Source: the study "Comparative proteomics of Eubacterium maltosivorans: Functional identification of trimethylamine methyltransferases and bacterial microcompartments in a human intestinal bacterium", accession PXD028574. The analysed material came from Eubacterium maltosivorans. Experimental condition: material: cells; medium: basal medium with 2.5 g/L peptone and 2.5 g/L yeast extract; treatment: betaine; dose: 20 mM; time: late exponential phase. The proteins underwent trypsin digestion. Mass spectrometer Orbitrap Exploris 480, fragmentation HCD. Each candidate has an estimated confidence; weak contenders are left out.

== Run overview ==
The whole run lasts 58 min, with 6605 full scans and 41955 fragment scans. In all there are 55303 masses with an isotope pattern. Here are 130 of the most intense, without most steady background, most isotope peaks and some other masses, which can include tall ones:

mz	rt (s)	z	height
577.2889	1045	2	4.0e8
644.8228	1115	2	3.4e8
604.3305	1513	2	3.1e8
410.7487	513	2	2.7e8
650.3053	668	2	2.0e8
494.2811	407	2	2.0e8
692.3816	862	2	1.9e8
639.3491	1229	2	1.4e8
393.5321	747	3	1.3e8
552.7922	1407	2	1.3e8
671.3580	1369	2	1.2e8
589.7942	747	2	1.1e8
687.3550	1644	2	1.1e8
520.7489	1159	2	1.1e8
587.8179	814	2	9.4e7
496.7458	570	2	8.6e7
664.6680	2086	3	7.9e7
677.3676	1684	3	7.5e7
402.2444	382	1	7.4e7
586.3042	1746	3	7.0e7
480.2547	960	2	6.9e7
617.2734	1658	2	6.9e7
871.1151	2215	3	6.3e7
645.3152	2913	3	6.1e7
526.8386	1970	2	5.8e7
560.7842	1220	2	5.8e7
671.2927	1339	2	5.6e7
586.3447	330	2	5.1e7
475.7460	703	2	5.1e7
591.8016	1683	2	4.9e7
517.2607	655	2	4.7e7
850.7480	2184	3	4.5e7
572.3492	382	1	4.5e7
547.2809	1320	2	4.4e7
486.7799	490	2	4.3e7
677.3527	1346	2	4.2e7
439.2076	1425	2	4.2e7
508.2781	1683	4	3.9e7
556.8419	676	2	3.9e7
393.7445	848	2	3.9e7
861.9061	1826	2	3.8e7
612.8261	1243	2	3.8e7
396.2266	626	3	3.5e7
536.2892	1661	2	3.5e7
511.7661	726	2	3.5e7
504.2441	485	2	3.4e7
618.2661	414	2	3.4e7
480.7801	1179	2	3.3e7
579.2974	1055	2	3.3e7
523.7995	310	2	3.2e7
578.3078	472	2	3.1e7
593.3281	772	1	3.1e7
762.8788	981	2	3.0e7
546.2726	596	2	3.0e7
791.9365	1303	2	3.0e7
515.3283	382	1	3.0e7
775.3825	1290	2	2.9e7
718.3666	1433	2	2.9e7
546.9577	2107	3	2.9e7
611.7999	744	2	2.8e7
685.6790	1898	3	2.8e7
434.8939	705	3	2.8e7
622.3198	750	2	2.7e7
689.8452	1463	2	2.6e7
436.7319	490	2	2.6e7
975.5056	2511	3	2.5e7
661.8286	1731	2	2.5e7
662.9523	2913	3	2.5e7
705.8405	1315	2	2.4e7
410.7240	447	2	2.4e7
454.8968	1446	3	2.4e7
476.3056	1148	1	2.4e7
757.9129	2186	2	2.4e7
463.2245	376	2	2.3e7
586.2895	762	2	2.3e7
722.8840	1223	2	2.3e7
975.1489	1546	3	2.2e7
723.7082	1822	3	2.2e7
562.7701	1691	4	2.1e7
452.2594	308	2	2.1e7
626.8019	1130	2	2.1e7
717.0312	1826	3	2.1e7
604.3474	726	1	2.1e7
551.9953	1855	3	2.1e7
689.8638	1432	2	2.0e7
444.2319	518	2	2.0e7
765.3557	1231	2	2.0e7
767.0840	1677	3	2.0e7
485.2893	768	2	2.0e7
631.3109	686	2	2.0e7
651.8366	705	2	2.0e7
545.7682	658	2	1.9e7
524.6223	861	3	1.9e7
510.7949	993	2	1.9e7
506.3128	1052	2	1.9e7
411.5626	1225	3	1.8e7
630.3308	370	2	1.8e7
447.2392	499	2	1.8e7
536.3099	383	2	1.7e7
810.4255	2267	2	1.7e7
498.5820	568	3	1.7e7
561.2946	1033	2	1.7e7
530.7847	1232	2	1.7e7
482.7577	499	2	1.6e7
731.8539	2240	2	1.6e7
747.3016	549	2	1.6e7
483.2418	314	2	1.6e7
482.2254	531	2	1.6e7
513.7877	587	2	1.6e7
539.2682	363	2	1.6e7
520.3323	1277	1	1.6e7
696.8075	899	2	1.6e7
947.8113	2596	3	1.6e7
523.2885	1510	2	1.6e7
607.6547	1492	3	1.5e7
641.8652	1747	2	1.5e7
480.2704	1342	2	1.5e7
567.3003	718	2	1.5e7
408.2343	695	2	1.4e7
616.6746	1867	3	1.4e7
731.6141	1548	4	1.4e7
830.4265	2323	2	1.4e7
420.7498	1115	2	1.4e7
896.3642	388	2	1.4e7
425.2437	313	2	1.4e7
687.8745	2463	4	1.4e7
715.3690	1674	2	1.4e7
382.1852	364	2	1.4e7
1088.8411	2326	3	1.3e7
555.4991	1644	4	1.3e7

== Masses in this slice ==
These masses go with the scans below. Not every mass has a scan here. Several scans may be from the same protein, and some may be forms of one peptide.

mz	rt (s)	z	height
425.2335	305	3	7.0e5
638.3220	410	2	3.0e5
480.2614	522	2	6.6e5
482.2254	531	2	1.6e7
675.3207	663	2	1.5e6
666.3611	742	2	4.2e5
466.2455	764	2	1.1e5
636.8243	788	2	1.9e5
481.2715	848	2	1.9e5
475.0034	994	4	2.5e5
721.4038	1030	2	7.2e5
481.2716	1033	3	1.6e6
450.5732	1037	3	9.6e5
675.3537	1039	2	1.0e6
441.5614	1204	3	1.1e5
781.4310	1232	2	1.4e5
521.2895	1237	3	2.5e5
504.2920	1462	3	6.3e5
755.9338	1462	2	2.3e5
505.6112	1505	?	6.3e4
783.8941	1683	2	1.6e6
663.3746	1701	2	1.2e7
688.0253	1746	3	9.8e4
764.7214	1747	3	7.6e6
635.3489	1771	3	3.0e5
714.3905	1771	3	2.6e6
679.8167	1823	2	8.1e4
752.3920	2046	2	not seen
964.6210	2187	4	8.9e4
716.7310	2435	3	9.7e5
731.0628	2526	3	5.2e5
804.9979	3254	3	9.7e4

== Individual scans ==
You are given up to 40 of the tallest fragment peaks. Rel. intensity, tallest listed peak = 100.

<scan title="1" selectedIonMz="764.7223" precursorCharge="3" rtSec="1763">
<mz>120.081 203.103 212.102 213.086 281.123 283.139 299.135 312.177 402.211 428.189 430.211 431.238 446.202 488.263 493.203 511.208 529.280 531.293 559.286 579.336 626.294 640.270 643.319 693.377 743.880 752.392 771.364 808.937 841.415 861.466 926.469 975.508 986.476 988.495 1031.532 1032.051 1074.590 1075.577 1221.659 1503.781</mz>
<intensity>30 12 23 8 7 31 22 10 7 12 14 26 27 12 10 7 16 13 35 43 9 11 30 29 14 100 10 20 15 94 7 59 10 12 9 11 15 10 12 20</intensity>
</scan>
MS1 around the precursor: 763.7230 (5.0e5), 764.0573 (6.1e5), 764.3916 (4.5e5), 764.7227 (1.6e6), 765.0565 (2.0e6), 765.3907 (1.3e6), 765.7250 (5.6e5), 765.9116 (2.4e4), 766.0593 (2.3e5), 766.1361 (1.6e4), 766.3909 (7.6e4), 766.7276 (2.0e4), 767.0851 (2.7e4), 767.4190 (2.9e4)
Candidate peptides:
1) ETPNSFIPGQFVNPANPAVHR (prob. 99%)
Source protein: Cysteine synthase (cysK, A0A4P9CC48)
Identified fragments: 752.392 y14^2; 861.466 y8; 975.508 y9; 579.336 y5; 559.286 int PNSFI; 283.139 int PGQ; 643.319 int PGQFVN; 120.081 F immonium; 693.377 y6; 446.202 int PNSF; 431.238 y8^2; 212.102 int PN; 299.135 int PNS; 808.937 y15^2; 1503.781 y14; 529.280 y10-NH3^2; 1074.590 y10; 743.880 y14-NH3^2; 430.211 int PGQF; 488.263 y9^2; 203.103 a2; 1221.659 y11; 771.364 b7-H2O; 312.177 y2; 1031.532 y19^2; 213.086 b2-H2O; 511.208 b5-H2O; 281.123 int PNS-H2O

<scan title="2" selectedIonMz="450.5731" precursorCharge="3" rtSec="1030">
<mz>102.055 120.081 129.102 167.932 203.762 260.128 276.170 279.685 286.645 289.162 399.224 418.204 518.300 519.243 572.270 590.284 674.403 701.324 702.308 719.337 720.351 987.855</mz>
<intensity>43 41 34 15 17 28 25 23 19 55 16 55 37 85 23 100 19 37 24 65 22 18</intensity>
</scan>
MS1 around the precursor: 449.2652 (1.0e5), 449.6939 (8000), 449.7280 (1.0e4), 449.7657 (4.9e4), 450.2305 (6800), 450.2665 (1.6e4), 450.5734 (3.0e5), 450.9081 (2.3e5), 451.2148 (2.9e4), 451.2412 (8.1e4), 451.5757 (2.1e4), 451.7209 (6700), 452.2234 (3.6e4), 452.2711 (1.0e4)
Candidate peptides:
1) FKEILEATENR (prob. 99%)
Source protein: Small ribosomal subunit protein uS4 (rpsD, A0A4P9CAH6)
Identified fragments: 590.284 y5; 519.243 y4; 719.337 y6; 418.204 y3; 289.162 y2; 102.055 E immonium; 120.081 F immonium; 701.324 y6-H2O; 518.300 b4; 260.128 y4^2; 276.170 b2; 702.308 y6-NH3; 572.270 y5-H2O; 286.645 y5-H2O^2

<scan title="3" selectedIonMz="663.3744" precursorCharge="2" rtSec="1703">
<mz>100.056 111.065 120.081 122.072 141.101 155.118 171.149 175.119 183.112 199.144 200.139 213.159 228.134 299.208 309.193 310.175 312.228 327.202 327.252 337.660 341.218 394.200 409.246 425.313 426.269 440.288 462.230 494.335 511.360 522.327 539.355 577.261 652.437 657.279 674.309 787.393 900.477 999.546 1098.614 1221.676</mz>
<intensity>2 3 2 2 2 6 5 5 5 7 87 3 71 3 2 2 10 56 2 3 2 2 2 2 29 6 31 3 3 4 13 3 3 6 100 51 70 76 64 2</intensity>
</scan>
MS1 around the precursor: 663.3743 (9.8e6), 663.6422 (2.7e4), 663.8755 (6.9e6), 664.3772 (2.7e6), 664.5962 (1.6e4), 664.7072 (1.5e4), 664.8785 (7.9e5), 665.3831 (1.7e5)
Candidate peptides:
1) NIVVLLPDTGER (prob. 99%)
Source protein: Cysteine synthase (cysK, A0A4P9CC48)
Identified fragments: 674.309 y6; 200.139 a2; 999.546 y9; 228.134 b2; 900.477 y8; 1098.614 y10; 327.202 b3; 787.393 y7; 462.230 y4; 426.269 b4; 539.355 b5; 312.228 int IVV; 199.144 int VV; 657.279 y6-NH3; 175.119 y1; 171.149 int VV-CO; 522.327 b5-NH3; 577.261 y5; 337.660 y6^2; 511.360 a5; 299.208 a3; 652.437 b6; 213.159 int IV; 425.313 int IVVL; 310.175 b3-NH3; 309.193 b3-H2O; 409.246 b4-NH3; 394.200 y7^2

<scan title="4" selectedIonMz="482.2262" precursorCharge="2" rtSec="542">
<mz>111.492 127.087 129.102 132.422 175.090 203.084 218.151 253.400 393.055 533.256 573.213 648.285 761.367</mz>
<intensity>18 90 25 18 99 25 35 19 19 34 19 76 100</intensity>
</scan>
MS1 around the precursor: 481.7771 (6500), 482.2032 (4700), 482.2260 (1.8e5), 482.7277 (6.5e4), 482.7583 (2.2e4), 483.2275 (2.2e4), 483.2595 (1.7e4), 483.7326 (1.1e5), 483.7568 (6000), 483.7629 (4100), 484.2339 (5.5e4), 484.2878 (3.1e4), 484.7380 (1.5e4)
Candidate peptides:
1) AMIDDAEAK (prob. 99%)
Source protein: Cysteine synthase (cysK, A0A4P9CC48)
Identified fragments: 761.367 y7; 175.090 a2; 648.285 y6; 218.151 y2; 533.256 y5; 129.102 y1-H2O; 203.084 b2

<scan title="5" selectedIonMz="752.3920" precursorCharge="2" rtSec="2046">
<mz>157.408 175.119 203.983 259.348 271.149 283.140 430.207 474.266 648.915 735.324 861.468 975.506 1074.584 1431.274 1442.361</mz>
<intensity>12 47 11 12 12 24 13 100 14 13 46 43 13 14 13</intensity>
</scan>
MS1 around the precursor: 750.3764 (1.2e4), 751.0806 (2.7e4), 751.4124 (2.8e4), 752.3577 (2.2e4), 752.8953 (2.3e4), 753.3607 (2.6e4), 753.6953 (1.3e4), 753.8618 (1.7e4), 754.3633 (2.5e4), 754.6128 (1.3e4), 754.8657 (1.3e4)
Against scan 1, this peptide measures about 788.38 Da lighter. The peaks in common include scan 1's y8, y9 and y10.
Candidate peptides:
1) PGQFVNPANPAVHR (prob. 90%)
Source protein: Cysteine synthase (cysK, A0A4P9CC48)
Identified fragments: 175.119 y1; 861.468 y8; 975.506 y9; 283.140 b3; 1074.584 y10; 430.207 b4

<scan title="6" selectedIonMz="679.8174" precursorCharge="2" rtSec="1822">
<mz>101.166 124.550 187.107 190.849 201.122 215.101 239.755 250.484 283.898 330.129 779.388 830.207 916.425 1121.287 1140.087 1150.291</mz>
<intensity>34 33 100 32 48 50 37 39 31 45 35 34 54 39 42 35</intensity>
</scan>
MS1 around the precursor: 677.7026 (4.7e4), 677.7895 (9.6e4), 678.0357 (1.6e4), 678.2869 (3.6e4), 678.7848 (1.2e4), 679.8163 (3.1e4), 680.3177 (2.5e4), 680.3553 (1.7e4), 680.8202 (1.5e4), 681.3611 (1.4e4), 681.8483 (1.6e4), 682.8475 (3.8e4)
Candidate peptides:
1) DVDIYEQWYK (prob. 90%)
Source protein: N-acetyl-gamma-glutamyl-phosphate reductase (argC, A0A4P9C4X8)
Identified fragments: 187.107 a2; 916.425 y6; 215.101 b2; 330.129 b3

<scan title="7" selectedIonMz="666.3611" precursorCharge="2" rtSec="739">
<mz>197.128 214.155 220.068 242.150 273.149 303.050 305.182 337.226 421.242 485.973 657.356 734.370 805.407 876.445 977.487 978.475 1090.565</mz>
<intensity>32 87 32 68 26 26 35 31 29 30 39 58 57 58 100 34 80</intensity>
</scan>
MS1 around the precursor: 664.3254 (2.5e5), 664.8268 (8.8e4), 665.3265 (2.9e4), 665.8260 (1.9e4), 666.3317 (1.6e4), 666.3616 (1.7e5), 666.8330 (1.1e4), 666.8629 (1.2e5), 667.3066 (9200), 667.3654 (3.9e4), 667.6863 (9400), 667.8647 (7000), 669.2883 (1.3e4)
Candidate peptides:
1) QIITAASDGAVASK (prob. 90%)
Source protein: Thioredoxin reductase (trxB, A0A4V1GMB9)
Identified fragments: 977.487 y11; 214.155 a2; 1090.565 y12; 242.150 b2; 734.370 y8; 876.445 y10; 805.407 y9; 657.356 parent-H2O^2; 305.182 y3; 337.226 b3-H2O

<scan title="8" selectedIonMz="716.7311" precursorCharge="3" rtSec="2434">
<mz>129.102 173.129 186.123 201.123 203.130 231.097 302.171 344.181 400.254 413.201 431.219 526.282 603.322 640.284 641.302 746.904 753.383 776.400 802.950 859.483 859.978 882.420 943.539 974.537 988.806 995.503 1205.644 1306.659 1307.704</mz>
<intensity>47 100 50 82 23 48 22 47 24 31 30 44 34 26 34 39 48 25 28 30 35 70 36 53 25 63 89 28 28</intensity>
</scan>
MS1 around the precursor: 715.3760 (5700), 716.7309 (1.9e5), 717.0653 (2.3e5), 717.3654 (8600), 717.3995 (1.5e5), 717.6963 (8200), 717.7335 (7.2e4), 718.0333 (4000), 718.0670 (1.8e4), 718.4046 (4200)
Candidate peptides:
1) SLTELIGKTPLLELSNYEK (prob. 99%)
Source protein: Cysteine synthase (cysK, A0A4P9CC48)
Identified fragments: 173.129 a2; 1205.644 y10; 201.123 b2; 882.420 y7; 995.503 y8; 974.537 y17^2; 186.123 int GK; 231.097 int TE; 753.383 y6; 344.181 int LTE; 129.102 y1-H2O; 526.282 b5-H2O; 943.539 b9; 859.978 y15^2 isotope; 603.322 y10^2; 413.201 b4-H2O; 859.483 y15^2; 431.219 b4; 802.950 y14^2; 640.284 y5; 400.254 int IGKT; 302.171 b3

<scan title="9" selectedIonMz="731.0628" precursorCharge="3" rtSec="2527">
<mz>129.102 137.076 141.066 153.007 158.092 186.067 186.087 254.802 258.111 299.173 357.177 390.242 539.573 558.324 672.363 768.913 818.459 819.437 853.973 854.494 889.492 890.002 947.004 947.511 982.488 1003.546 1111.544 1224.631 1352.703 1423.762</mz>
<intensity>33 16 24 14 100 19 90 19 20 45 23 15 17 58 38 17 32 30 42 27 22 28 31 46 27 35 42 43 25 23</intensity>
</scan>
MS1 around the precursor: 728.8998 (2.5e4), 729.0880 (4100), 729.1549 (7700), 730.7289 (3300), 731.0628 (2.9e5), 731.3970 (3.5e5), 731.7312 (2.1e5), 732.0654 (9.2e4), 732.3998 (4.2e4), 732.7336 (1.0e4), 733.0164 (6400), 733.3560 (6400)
Candidate peptides:
1) NALDAAVLAKLEYFNPAGSVK (prob. 99%)
Source protein: Cysteine synthase (cysK, A0A4P9CC48)
Identified fragments: 158.092 a2; 186.087 b2; 558.324 y6; 947.511 y18^2 isotope; 299.173 b3; 1224.631 y11; 853.973 y16^2; 1111.544 y10; 672.363 y7; 1003.546 y19^2; 129.102 y1-H2O; 818.459 y15^2; 947.004 y18^2; 819.437 y8; 982.488 y9; 1352.703 y12; 357.177 int DAAV; 1423.762 y13; 889.492 y17^2; 768.913 y14^2; 390.242 y4

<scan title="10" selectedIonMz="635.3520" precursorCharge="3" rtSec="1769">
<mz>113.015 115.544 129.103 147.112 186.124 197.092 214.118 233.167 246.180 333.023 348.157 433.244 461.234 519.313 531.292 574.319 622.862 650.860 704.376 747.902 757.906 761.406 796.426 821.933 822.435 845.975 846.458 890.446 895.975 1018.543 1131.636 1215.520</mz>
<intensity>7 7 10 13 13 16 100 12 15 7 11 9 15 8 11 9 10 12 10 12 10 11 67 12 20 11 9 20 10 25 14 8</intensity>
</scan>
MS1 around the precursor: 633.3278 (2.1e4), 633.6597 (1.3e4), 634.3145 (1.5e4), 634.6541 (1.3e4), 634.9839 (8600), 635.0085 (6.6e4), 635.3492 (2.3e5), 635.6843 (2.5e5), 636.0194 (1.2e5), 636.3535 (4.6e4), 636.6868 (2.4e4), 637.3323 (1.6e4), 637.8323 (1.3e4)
Candidate peptides:
1) VNVPSYLIKEGDTIEVK (prob. 99%)
Source protein: Small ribosomal subunit protein uS4 (rpsD, A0A4P9CAH6)
Identified fragments: 214.118 b2; 796.426 y14^2; 1018.543 y9; 890.446 y8; 197.092 b2-NH3; 246.180 y2; 1131.636 y10; 147.112 y1; 186.124 a2; 747.902 y13^2; 845.975 y15^2; 348.157 int PSY; 761.406 y7; 531.292 y14^3; 129.103 y1-H2O; 704.376 y6; 622.862 y11^2; 574.319 int PSYLI

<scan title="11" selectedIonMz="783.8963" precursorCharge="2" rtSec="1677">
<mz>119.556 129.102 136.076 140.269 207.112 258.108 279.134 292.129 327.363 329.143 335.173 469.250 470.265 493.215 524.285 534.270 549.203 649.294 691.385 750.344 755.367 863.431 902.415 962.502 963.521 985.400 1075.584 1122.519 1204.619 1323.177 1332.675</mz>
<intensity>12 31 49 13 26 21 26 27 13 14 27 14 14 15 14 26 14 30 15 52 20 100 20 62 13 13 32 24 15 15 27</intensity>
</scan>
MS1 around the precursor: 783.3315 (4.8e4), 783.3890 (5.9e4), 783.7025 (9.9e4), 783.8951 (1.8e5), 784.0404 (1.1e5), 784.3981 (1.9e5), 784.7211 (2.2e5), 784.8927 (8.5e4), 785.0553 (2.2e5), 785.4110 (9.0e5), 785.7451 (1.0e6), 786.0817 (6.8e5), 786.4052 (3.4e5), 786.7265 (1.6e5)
Candidate peptides:
1) AYGAELVLTDGAAGMK (prob. 99%)
Source protein: Cysteine synthase (cysK, A0A4P9CC48)
Identified fragments: 863.431 y9; 962.502 y10; 750.344 y8; 136.076 Y immonium; 1075.584 y11; 129.102 y1-H2O; 649.294 y7; 1332.675 y14; 292.129 b3; 335.173 y3; 207.112 a2; 534.270 y6; 258.108 int GAE; 1204.619 y12

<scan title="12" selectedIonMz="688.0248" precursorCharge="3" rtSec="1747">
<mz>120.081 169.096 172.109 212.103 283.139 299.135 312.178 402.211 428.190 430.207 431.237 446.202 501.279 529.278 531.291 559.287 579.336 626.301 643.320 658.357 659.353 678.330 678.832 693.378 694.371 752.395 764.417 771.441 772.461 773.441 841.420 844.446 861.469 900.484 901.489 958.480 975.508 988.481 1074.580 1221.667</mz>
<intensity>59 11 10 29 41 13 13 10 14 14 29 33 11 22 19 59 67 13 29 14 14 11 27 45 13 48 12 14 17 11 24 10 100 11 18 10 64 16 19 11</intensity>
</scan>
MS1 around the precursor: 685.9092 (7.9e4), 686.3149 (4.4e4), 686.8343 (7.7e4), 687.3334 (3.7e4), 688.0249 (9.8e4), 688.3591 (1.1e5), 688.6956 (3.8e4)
Relative to scan 1, the neutral mass is about 230.09 Da lighter. The two peak together, so the shorter may have broken off the longer in the ion source. Shared peaks include scan 1's y2, y5, y6, y8, y8^2, y9, y10 and y14^2.
Candidate peptides:
1) PNSFIPGQFVNPANPAVHR (prob. 99%)
Source protein: Cysteine synthase (cysK, A0A4P9CC48)
Identified fragments: 861.469 y8; 579.336 y5; 975.508 y9; 120.081 F immonium; 559.287 b5; 752.395 y14^2; 693.378 y6; 283.139 int PGQ; 446.202 b4; 212.103 b2; 431.237 y8^2; 643.320 int PGQFVN; 841.420 b8; 529.278 y10-NH3^2; 531.291 a5; 1074.580 y10; 988.481 b9; 430.207 int PGQF; 428.190 b4-H2O; 312.178 y2; 299.135 b3; 764.417 y7; 169.096 int PA; 844.446 y8-NH3; 958.480 y9-NH3

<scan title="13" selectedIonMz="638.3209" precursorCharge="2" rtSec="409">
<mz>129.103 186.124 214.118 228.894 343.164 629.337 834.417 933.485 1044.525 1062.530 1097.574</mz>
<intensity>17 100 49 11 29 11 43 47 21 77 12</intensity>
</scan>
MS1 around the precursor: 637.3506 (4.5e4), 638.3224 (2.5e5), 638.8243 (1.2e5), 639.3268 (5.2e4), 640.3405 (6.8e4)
Candidate peptides:
1) NVEVSDEEVKK (prob. 90%)
Source protein: Foldase (CPZ25_006160, A0A4P9C627)
Identified fragments: 186.124 a2; 1062.530 y9; 214.118 b2; 933.485 y8; 834.417 y7; 343.164 b3; 1044.525 y9-H2O; 129.103 y1-H2O

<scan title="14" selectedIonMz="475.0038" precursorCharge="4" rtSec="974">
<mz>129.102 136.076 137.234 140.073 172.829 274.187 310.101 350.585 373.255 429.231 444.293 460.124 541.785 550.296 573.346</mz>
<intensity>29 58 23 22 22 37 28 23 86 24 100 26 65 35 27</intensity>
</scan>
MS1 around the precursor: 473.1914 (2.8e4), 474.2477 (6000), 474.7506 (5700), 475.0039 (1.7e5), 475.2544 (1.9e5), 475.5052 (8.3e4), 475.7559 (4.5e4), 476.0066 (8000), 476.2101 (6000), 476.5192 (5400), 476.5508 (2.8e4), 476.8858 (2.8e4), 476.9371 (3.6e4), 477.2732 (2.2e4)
Candidate peptides:
1) IKDNHPTLYQNEAVVR (prob. 90%)
Source protein: Glucose-1-phosphate adenylyltransferase subunit GlgD (glgD, A0A4P9C804)
Identified fragments: 444.293 y4; 373.255 y3; 541.785 b9^2; 136.076 Y immonium; 274.187 y2

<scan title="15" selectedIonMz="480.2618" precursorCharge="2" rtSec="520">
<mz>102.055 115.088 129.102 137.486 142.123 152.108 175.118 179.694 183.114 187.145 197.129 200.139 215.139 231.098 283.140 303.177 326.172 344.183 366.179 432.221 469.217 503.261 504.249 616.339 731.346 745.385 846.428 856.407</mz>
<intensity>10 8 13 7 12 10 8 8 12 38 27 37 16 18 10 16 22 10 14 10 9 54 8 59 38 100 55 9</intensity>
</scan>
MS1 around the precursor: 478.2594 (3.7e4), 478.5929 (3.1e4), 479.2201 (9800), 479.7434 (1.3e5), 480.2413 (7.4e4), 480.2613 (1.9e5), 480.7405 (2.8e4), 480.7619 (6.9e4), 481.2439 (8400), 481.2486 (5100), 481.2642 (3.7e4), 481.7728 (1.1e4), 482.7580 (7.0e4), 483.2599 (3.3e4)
Candidate peptides:
1) LTEIAEQR (prob. 99%)
Source protein: Ribulokinase (araB, A0A4P9C5G8)
Identified fragments: 745.385 y6; 616.339 y5; 846.428 y7; 503.261 y4; 187.145 a2; 197.129 b2-H2O; 326.172 b3-H2O; 231.098 int TE; 215.139 b2; 303.177 y2; 344.183 b3; 102.055 E immonium; 432.221 y3; 175.118 y1

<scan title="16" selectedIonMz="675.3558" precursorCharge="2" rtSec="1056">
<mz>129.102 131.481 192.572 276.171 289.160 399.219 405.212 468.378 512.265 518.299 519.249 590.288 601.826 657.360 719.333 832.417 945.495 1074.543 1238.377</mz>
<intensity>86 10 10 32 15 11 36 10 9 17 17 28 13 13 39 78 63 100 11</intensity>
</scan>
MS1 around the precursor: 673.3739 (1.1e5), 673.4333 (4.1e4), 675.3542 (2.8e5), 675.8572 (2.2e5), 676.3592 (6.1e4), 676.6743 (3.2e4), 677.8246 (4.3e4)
The same neutral mass as scan 2, at another charge and at about the same time. Shared peaks include that scan's b2, b4, y2, y4, y5 and y6.
Candidate peptides:
1) FKEILEATENR (prob. 99%)
Source protein: Small ribosomal subunit protein uS4 (rpsD, A0A4P9CAH6)
Identified fragments: 1074.543 y9; 832.417 y7; 945.495 y8; 719.333 y6; 405.212 b3; 276.171 b2; 590.288 y5; 519.249 y4; 518.299 b4; 289.160 y2; 601.826 y10^2

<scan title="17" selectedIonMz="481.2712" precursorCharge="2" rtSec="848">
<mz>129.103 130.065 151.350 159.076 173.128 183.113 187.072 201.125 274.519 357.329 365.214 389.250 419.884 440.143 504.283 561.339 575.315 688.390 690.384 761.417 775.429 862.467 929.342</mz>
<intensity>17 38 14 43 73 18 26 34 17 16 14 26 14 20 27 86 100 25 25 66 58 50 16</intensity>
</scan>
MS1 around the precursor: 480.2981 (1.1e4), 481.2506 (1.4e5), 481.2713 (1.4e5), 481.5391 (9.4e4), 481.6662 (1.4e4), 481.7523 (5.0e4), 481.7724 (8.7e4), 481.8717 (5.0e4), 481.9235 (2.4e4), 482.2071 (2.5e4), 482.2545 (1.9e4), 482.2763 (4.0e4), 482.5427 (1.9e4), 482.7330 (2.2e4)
Candidate peptides:
1) VTAEPVFAK (prob. 99%)
Source protein: Molybdopterin molybdenumtransferase (CPZ25_000540, A0A4P9C5L7)
Identified fragments: 561.339 y5; 173.128 a2; 761.417 y7; 862.467 y8; 201.125 b2; 690.384 y6; 183.113 b2-H2O; 129.103 y1-H2O; 365.214 y3

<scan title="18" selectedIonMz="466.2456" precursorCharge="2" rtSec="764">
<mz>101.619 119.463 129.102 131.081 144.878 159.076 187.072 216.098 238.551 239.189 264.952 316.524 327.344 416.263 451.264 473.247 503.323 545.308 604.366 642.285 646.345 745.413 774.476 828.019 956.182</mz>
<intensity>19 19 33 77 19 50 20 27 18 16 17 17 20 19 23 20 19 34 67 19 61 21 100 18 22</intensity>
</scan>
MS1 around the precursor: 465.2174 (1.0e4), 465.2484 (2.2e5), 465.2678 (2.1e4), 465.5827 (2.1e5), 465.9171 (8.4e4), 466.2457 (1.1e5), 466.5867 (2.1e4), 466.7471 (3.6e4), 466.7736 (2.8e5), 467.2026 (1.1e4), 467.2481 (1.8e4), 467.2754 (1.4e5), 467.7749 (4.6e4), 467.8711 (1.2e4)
Candidate peptides:
1) ADVTEALGR (prob. 90%)
Source protein: Molybdopterin molybdenumtransferase (CPZ25_000540, A0A4P9C5L7)
Identified fragments: 646.345 y6; 159.076 a2; 545.308 y5; 745.413 y7; 187.072 b2; 416.263 y4

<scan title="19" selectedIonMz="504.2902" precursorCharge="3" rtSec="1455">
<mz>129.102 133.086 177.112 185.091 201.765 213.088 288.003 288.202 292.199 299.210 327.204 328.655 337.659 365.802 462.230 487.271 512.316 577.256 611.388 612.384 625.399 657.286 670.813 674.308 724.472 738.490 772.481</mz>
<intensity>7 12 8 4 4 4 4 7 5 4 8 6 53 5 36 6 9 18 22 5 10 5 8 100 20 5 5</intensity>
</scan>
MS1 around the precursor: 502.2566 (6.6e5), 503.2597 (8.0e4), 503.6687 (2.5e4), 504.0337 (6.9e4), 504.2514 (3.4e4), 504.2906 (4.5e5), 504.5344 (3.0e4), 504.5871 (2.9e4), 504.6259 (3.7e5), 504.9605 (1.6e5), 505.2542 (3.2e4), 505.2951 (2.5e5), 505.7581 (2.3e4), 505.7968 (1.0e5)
Relative to scan 3, the neutral mass is about 185.11 Da heavier. Recurring here: scan 3's y4, y5, y6 and y6^2. Moved by the same mass: scan 3's b3 to 512.316 (b5 here), b4 to 611.388 (b6 here), b5 to 724.472 (b7 here).
Candidate peptides:
1) GKNIVVLLPDTGER (prob. 90%)
Source protein: Cysteine synthase (cysK, A0A4P9CC48)
Identified fragments: 674.308 y6; 337.659 y6^2; 462.230 y4; 611.388 b6; 724.472 b7; 577.256 y5; 512.316 b5; 327.204 int NIV; 328.655 y6-H2O^2; 657.286 y6-NH3; 185.091 int PD-CO; 213.088 int PD

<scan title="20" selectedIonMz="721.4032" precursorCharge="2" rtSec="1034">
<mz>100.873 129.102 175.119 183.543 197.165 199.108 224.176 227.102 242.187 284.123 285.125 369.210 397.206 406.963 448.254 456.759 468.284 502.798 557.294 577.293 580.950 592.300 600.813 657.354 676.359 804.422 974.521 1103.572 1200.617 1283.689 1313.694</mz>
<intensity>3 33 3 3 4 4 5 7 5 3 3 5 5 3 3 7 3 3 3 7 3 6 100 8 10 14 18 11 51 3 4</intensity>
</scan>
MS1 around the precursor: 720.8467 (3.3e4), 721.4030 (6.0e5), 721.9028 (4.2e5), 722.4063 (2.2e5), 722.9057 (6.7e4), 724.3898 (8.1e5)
Candidate peptides:
1) KLPEGLQVETTAR (prob. 99%)
Source protein: OsmC family peroxiredoxin (CPZ25_005310, A0A4P9C5M1)
Identified fragments: 600.813 y11^2; 1200.617 y11; 974.521 y9; 804.422 y7; 1103.572 y10; 676.359 y6; 657.354 y12^2; 577.293 y5; 227.102 int PE; 592.300 y11-NH3^2; 242.187 b2; 397.206 int LPEG; 224.176 b2-H2O; 199.108 int PE-CO; 1313.694 y12; 448.254 y4; 175.119 y1; 468.284 b4; 284.123 int PEG

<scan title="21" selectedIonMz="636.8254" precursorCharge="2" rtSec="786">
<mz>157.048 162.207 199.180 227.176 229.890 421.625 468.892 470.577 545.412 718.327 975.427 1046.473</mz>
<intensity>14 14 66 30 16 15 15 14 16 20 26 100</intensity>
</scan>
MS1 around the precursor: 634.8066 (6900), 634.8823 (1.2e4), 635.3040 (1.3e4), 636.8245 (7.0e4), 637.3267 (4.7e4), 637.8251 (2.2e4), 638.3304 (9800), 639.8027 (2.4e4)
Candidate peptides:
1) IIAEQEGLDER (prob. 90%)
Source protein: HD domain-containing protein (CPZ25_003460, A0A4P9C554)
Identified fragments: 1046.473 y9; 199.180 a2; 227.176 b2; 975.427 y8; 718.327 y6

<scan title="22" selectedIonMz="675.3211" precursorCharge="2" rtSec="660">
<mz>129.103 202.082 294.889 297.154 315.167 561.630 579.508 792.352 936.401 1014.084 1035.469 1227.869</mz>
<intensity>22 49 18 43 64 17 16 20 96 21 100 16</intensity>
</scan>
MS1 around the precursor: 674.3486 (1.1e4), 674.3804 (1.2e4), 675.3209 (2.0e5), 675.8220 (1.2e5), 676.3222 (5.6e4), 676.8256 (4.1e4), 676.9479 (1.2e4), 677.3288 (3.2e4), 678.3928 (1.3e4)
Candidate peptides:
1) NSIVGSGC(pam)EVEGK (prob. 35%)
Source protein: Glucose-1-phosphate adenylyltransferase subunit GlgD (glgD, A0A4P9C804), if the peptide is right
Identified fragments: 1035.469 y10; 936.401 y9; 315.167 b3; 202.082 b2; 297.154 b3-H2O; 129.103 y1-H2O; 792.352 y7

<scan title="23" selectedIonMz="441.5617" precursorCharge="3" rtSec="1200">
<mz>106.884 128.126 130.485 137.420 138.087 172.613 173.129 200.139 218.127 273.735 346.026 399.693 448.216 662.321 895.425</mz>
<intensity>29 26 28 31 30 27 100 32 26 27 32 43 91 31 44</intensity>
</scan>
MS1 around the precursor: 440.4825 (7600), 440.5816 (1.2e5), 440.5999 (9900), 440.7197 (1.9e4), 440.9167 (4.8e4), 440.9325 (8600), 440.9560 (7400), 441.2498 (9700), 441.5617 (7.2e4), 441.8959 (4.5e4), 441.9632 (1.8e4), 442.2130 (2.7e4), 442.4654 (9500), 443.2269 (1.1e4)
Candidate peptides:
1) SLNLPHEDELR (prob. 60%)
Source protein: Thioredoxin reductase (trxB, A0A4V1GMB9), if the peptide is right
Identified fragments: 173.129 a2; 448.216 y7^2; 895.425 y7; 399.693 y6^2

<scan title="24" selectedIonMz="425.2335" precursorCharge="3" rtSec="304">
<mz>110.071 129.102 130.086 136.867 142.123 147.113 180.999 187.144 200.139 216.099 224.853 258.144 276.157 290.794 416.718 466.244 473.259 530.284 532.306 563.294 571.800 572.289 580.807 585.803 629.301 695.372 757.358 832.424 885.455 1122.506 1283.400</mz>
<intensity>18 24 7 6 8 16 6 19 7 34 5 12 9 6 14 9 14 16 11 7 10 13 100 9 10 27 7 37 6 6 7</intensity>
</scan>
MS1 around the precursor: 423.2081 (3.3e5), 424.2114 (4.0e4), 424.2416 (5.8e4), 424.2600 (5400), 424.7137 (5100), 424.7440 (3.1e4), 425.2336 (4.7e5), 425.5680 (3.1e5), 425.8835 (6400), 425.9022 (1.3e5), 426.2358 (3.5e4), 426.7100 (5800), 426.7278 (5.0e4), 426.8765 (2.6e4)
Candidate peptides:
1) ITNIHYQKEK (prob. 99%)
Source protein: Glucose-1-phosphate adenylyltransferase subunit GlgD (glgD, A0A4P9C804)
Identified fragments: 580.807 y9^2; 832.424 y6; 216.099 int TN; 695.372 y5; 129.102 y1-H2O; 187.144 a2; 110.071 H immonium; 147.113 y1; 530.284 y8^2; 416.718 y6^2; 473.259 y7^2; 572.289 y9-NH3^2; 258.144 y2-H2O; 532.306 y4; 571.800 y9-H2O^2; 276.157 y2; 466.244 int TNIH; 130.086 y1-NH3

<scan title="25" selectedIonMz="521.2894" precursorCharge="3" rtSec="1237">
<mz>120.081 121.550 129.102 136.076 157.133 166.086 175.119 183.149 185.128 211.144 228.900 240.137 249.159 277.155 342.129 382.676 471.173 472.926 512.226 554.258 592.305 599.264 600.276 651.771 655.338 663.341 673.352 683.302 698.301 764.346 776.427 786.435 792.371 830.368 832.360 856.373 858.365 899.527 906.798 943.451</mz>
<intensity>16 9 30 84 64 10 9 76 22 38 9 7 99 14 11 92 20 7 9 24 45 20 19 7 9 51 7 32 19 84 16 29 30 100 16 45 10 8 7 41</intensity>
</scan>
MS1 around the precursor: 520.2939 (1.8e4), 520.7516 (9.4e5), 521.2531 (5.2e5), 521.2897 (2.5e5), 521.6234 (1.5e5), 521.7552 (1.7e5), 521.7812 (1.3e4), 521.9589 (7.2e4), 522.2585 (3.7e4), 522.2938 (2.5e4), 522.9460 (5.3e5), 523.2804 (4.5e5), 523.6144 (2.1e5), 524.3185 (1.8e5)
Candidate peptides:
1) KTQDLSILAGSSSVR (prob. 90%)
Source protein: Glucose-1-phosphate adenylyltransferase subunit GlgD (glgD, A0A4P9C804)
Identified fragments: 663.341 y7; 592.305 y6; 786.435 b7; 776.427 y8; 175.119 y1; 655.338 b6-H2O; 899.527 b8; 673.352 b6
Looks chimeric with: PLFESYER, charge 2, m/z 520.76; its peaks: 211.144 b2; 554.258 y4; 683.302 y5; 830.368 y6; 943.451 y7

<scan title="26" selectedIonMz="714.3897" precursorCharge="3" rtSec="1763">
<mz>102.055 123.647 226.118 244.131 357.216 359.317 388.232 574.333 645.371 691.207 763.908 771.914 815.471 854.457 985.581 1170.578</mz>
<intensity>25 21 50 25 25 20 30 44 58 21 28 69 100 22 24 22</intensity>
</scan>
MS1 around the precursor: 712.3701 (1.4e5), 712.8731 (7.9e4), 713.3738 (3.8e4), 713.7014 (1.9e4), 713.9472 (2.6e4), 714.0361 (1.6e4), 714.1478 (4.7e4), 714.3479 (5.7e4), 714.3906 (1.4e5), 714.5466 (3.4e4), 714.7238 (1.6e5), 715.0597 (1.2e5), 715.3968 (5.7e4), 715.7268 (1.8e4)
Candidate peptides:
1) GSVIIEPTSGNTGIGLASVAAAR (prob. 90%)
Source protein: Cysteine synthase (cysK, A0A4P9CC48)
Identified fragments: 815.471 y9; 771.914 y17^2; 645.371 y7; 226.118 b3-H2O; 574.333 y6; 388.232 y4; 244.131 b3; 357.216 b4; 102.055 E immonium; 985.581 y11

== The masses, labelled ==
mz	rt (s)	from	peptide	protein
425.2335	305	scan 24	ITNIHYQKEK	glgD
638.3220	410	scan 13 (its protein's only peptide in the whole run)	NVEVSDEEVKK	Foldase (A0A4P9C627) (rests on one peptide)
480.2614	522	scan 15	LTEIAEQR	araB
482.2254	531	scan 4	AMIDDAEAK	cysK
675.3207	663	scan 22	NSIVGSGC(pam)EVEGK (only a guess)	glgD, if the peptide is right
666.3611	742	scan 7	QIITAASDGAVASK	trxB
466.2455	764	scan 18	ADVTEALGR	Molybdopterin molybdenumtransferase (A0A4P9C5L7)
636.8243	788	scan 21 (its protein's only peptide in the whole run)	IIAEQEGLDER	HD domain-containing protein (A0A4P9C554) (rests on one peptide)
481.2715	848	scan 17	VTAEPVFAK	Molybdopterin molybdenumtransferase (A0A4P9C5L7)
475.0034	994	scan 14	IKDNHPTLYQNEAVVR	glgD
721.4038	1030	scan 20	KLPEGLQVETTAR	OsmC family peroxiredoxin (A0A4P9C5M1)
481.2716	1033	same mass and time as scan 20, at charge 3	KLPEGLQVETTAR	OsmC family peroxiredoxin (A0A4P9C5M1)
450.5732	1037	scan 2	FKEILEATENR	rpsD
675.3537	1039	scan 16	FKEILEATENR	rpsD
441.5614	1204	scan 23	SLNLPHEDELR (uncertain)	trxB, if the peptide is right
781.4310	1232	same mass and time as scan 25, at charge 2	KTQDLSILAGSSSVR	glgD
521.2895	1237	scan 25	KTQDLSILAGSSSVR	glgD
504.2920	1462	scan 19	GKNIVVLLPDTGER	cysK
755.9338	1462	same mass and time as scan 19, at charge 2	GKNIVVLLPDTGER	cysK
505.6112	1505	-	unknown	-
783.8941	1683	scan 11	AYGAELVLTDGAAGMK	cysK
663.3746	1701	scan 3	NIVVLLPDTGER	cysK
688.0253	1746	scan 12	PNSFIPGQFVNPANPAVHR	cysK
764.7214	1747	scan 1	ETPNSFIPGQFVNPANPAVHR	cysK
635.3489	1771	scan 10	VNVPSYLIKEGDTIEVK	rpsD
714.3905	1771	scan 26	GSVIIEPTSGNTGIGLASVAAAR	cysK
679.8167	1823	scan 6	DVDIYEQWYK	argC
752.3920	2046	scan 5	PGQFVNPANPAVHR	cysK
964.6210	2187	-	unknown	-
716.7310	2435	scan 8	SLTELIGKTPLLELSNYEK	cysK
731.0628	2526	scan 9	NALDAAVLAKLEYFNPAGSVK	cysK
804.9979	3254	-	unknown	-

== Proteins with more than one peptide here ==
- Scans 1, 3, 4, 5, 8, 9, 11, 12, 19 and 26: 10 peptides of Cysteine synthase (cysK, A0A4P9CC48). These scans cover residues 7-25, 27-47, 53-61, 67-89, 111-126, 138-158 and 288-301 of its 310 residues.
- Scans 2, 10 and 16: 2 peptides of Small ribosomal subunit protein uS4 (rpsD, A0A4P9CAH6). These scans cover residues 133-149 and 158-168 of its 209 residues.
- Scans 14, 24 and 25: 3 peptides of Glucose-1-phosphate adenylyltransferase subunit GlgD (glgD, A0A4P9C804). These scans cover residues 80-94, 175-184 and 274-289 of its 370 residues. Scan 22 may belong here too.
- Scans 17 and 18: 2 peptides of Molybdopterin molybdenumtransferase (CPZ25_000540, A0A4P9C5L7). These scans cover residues 42-59 of its 644 residues.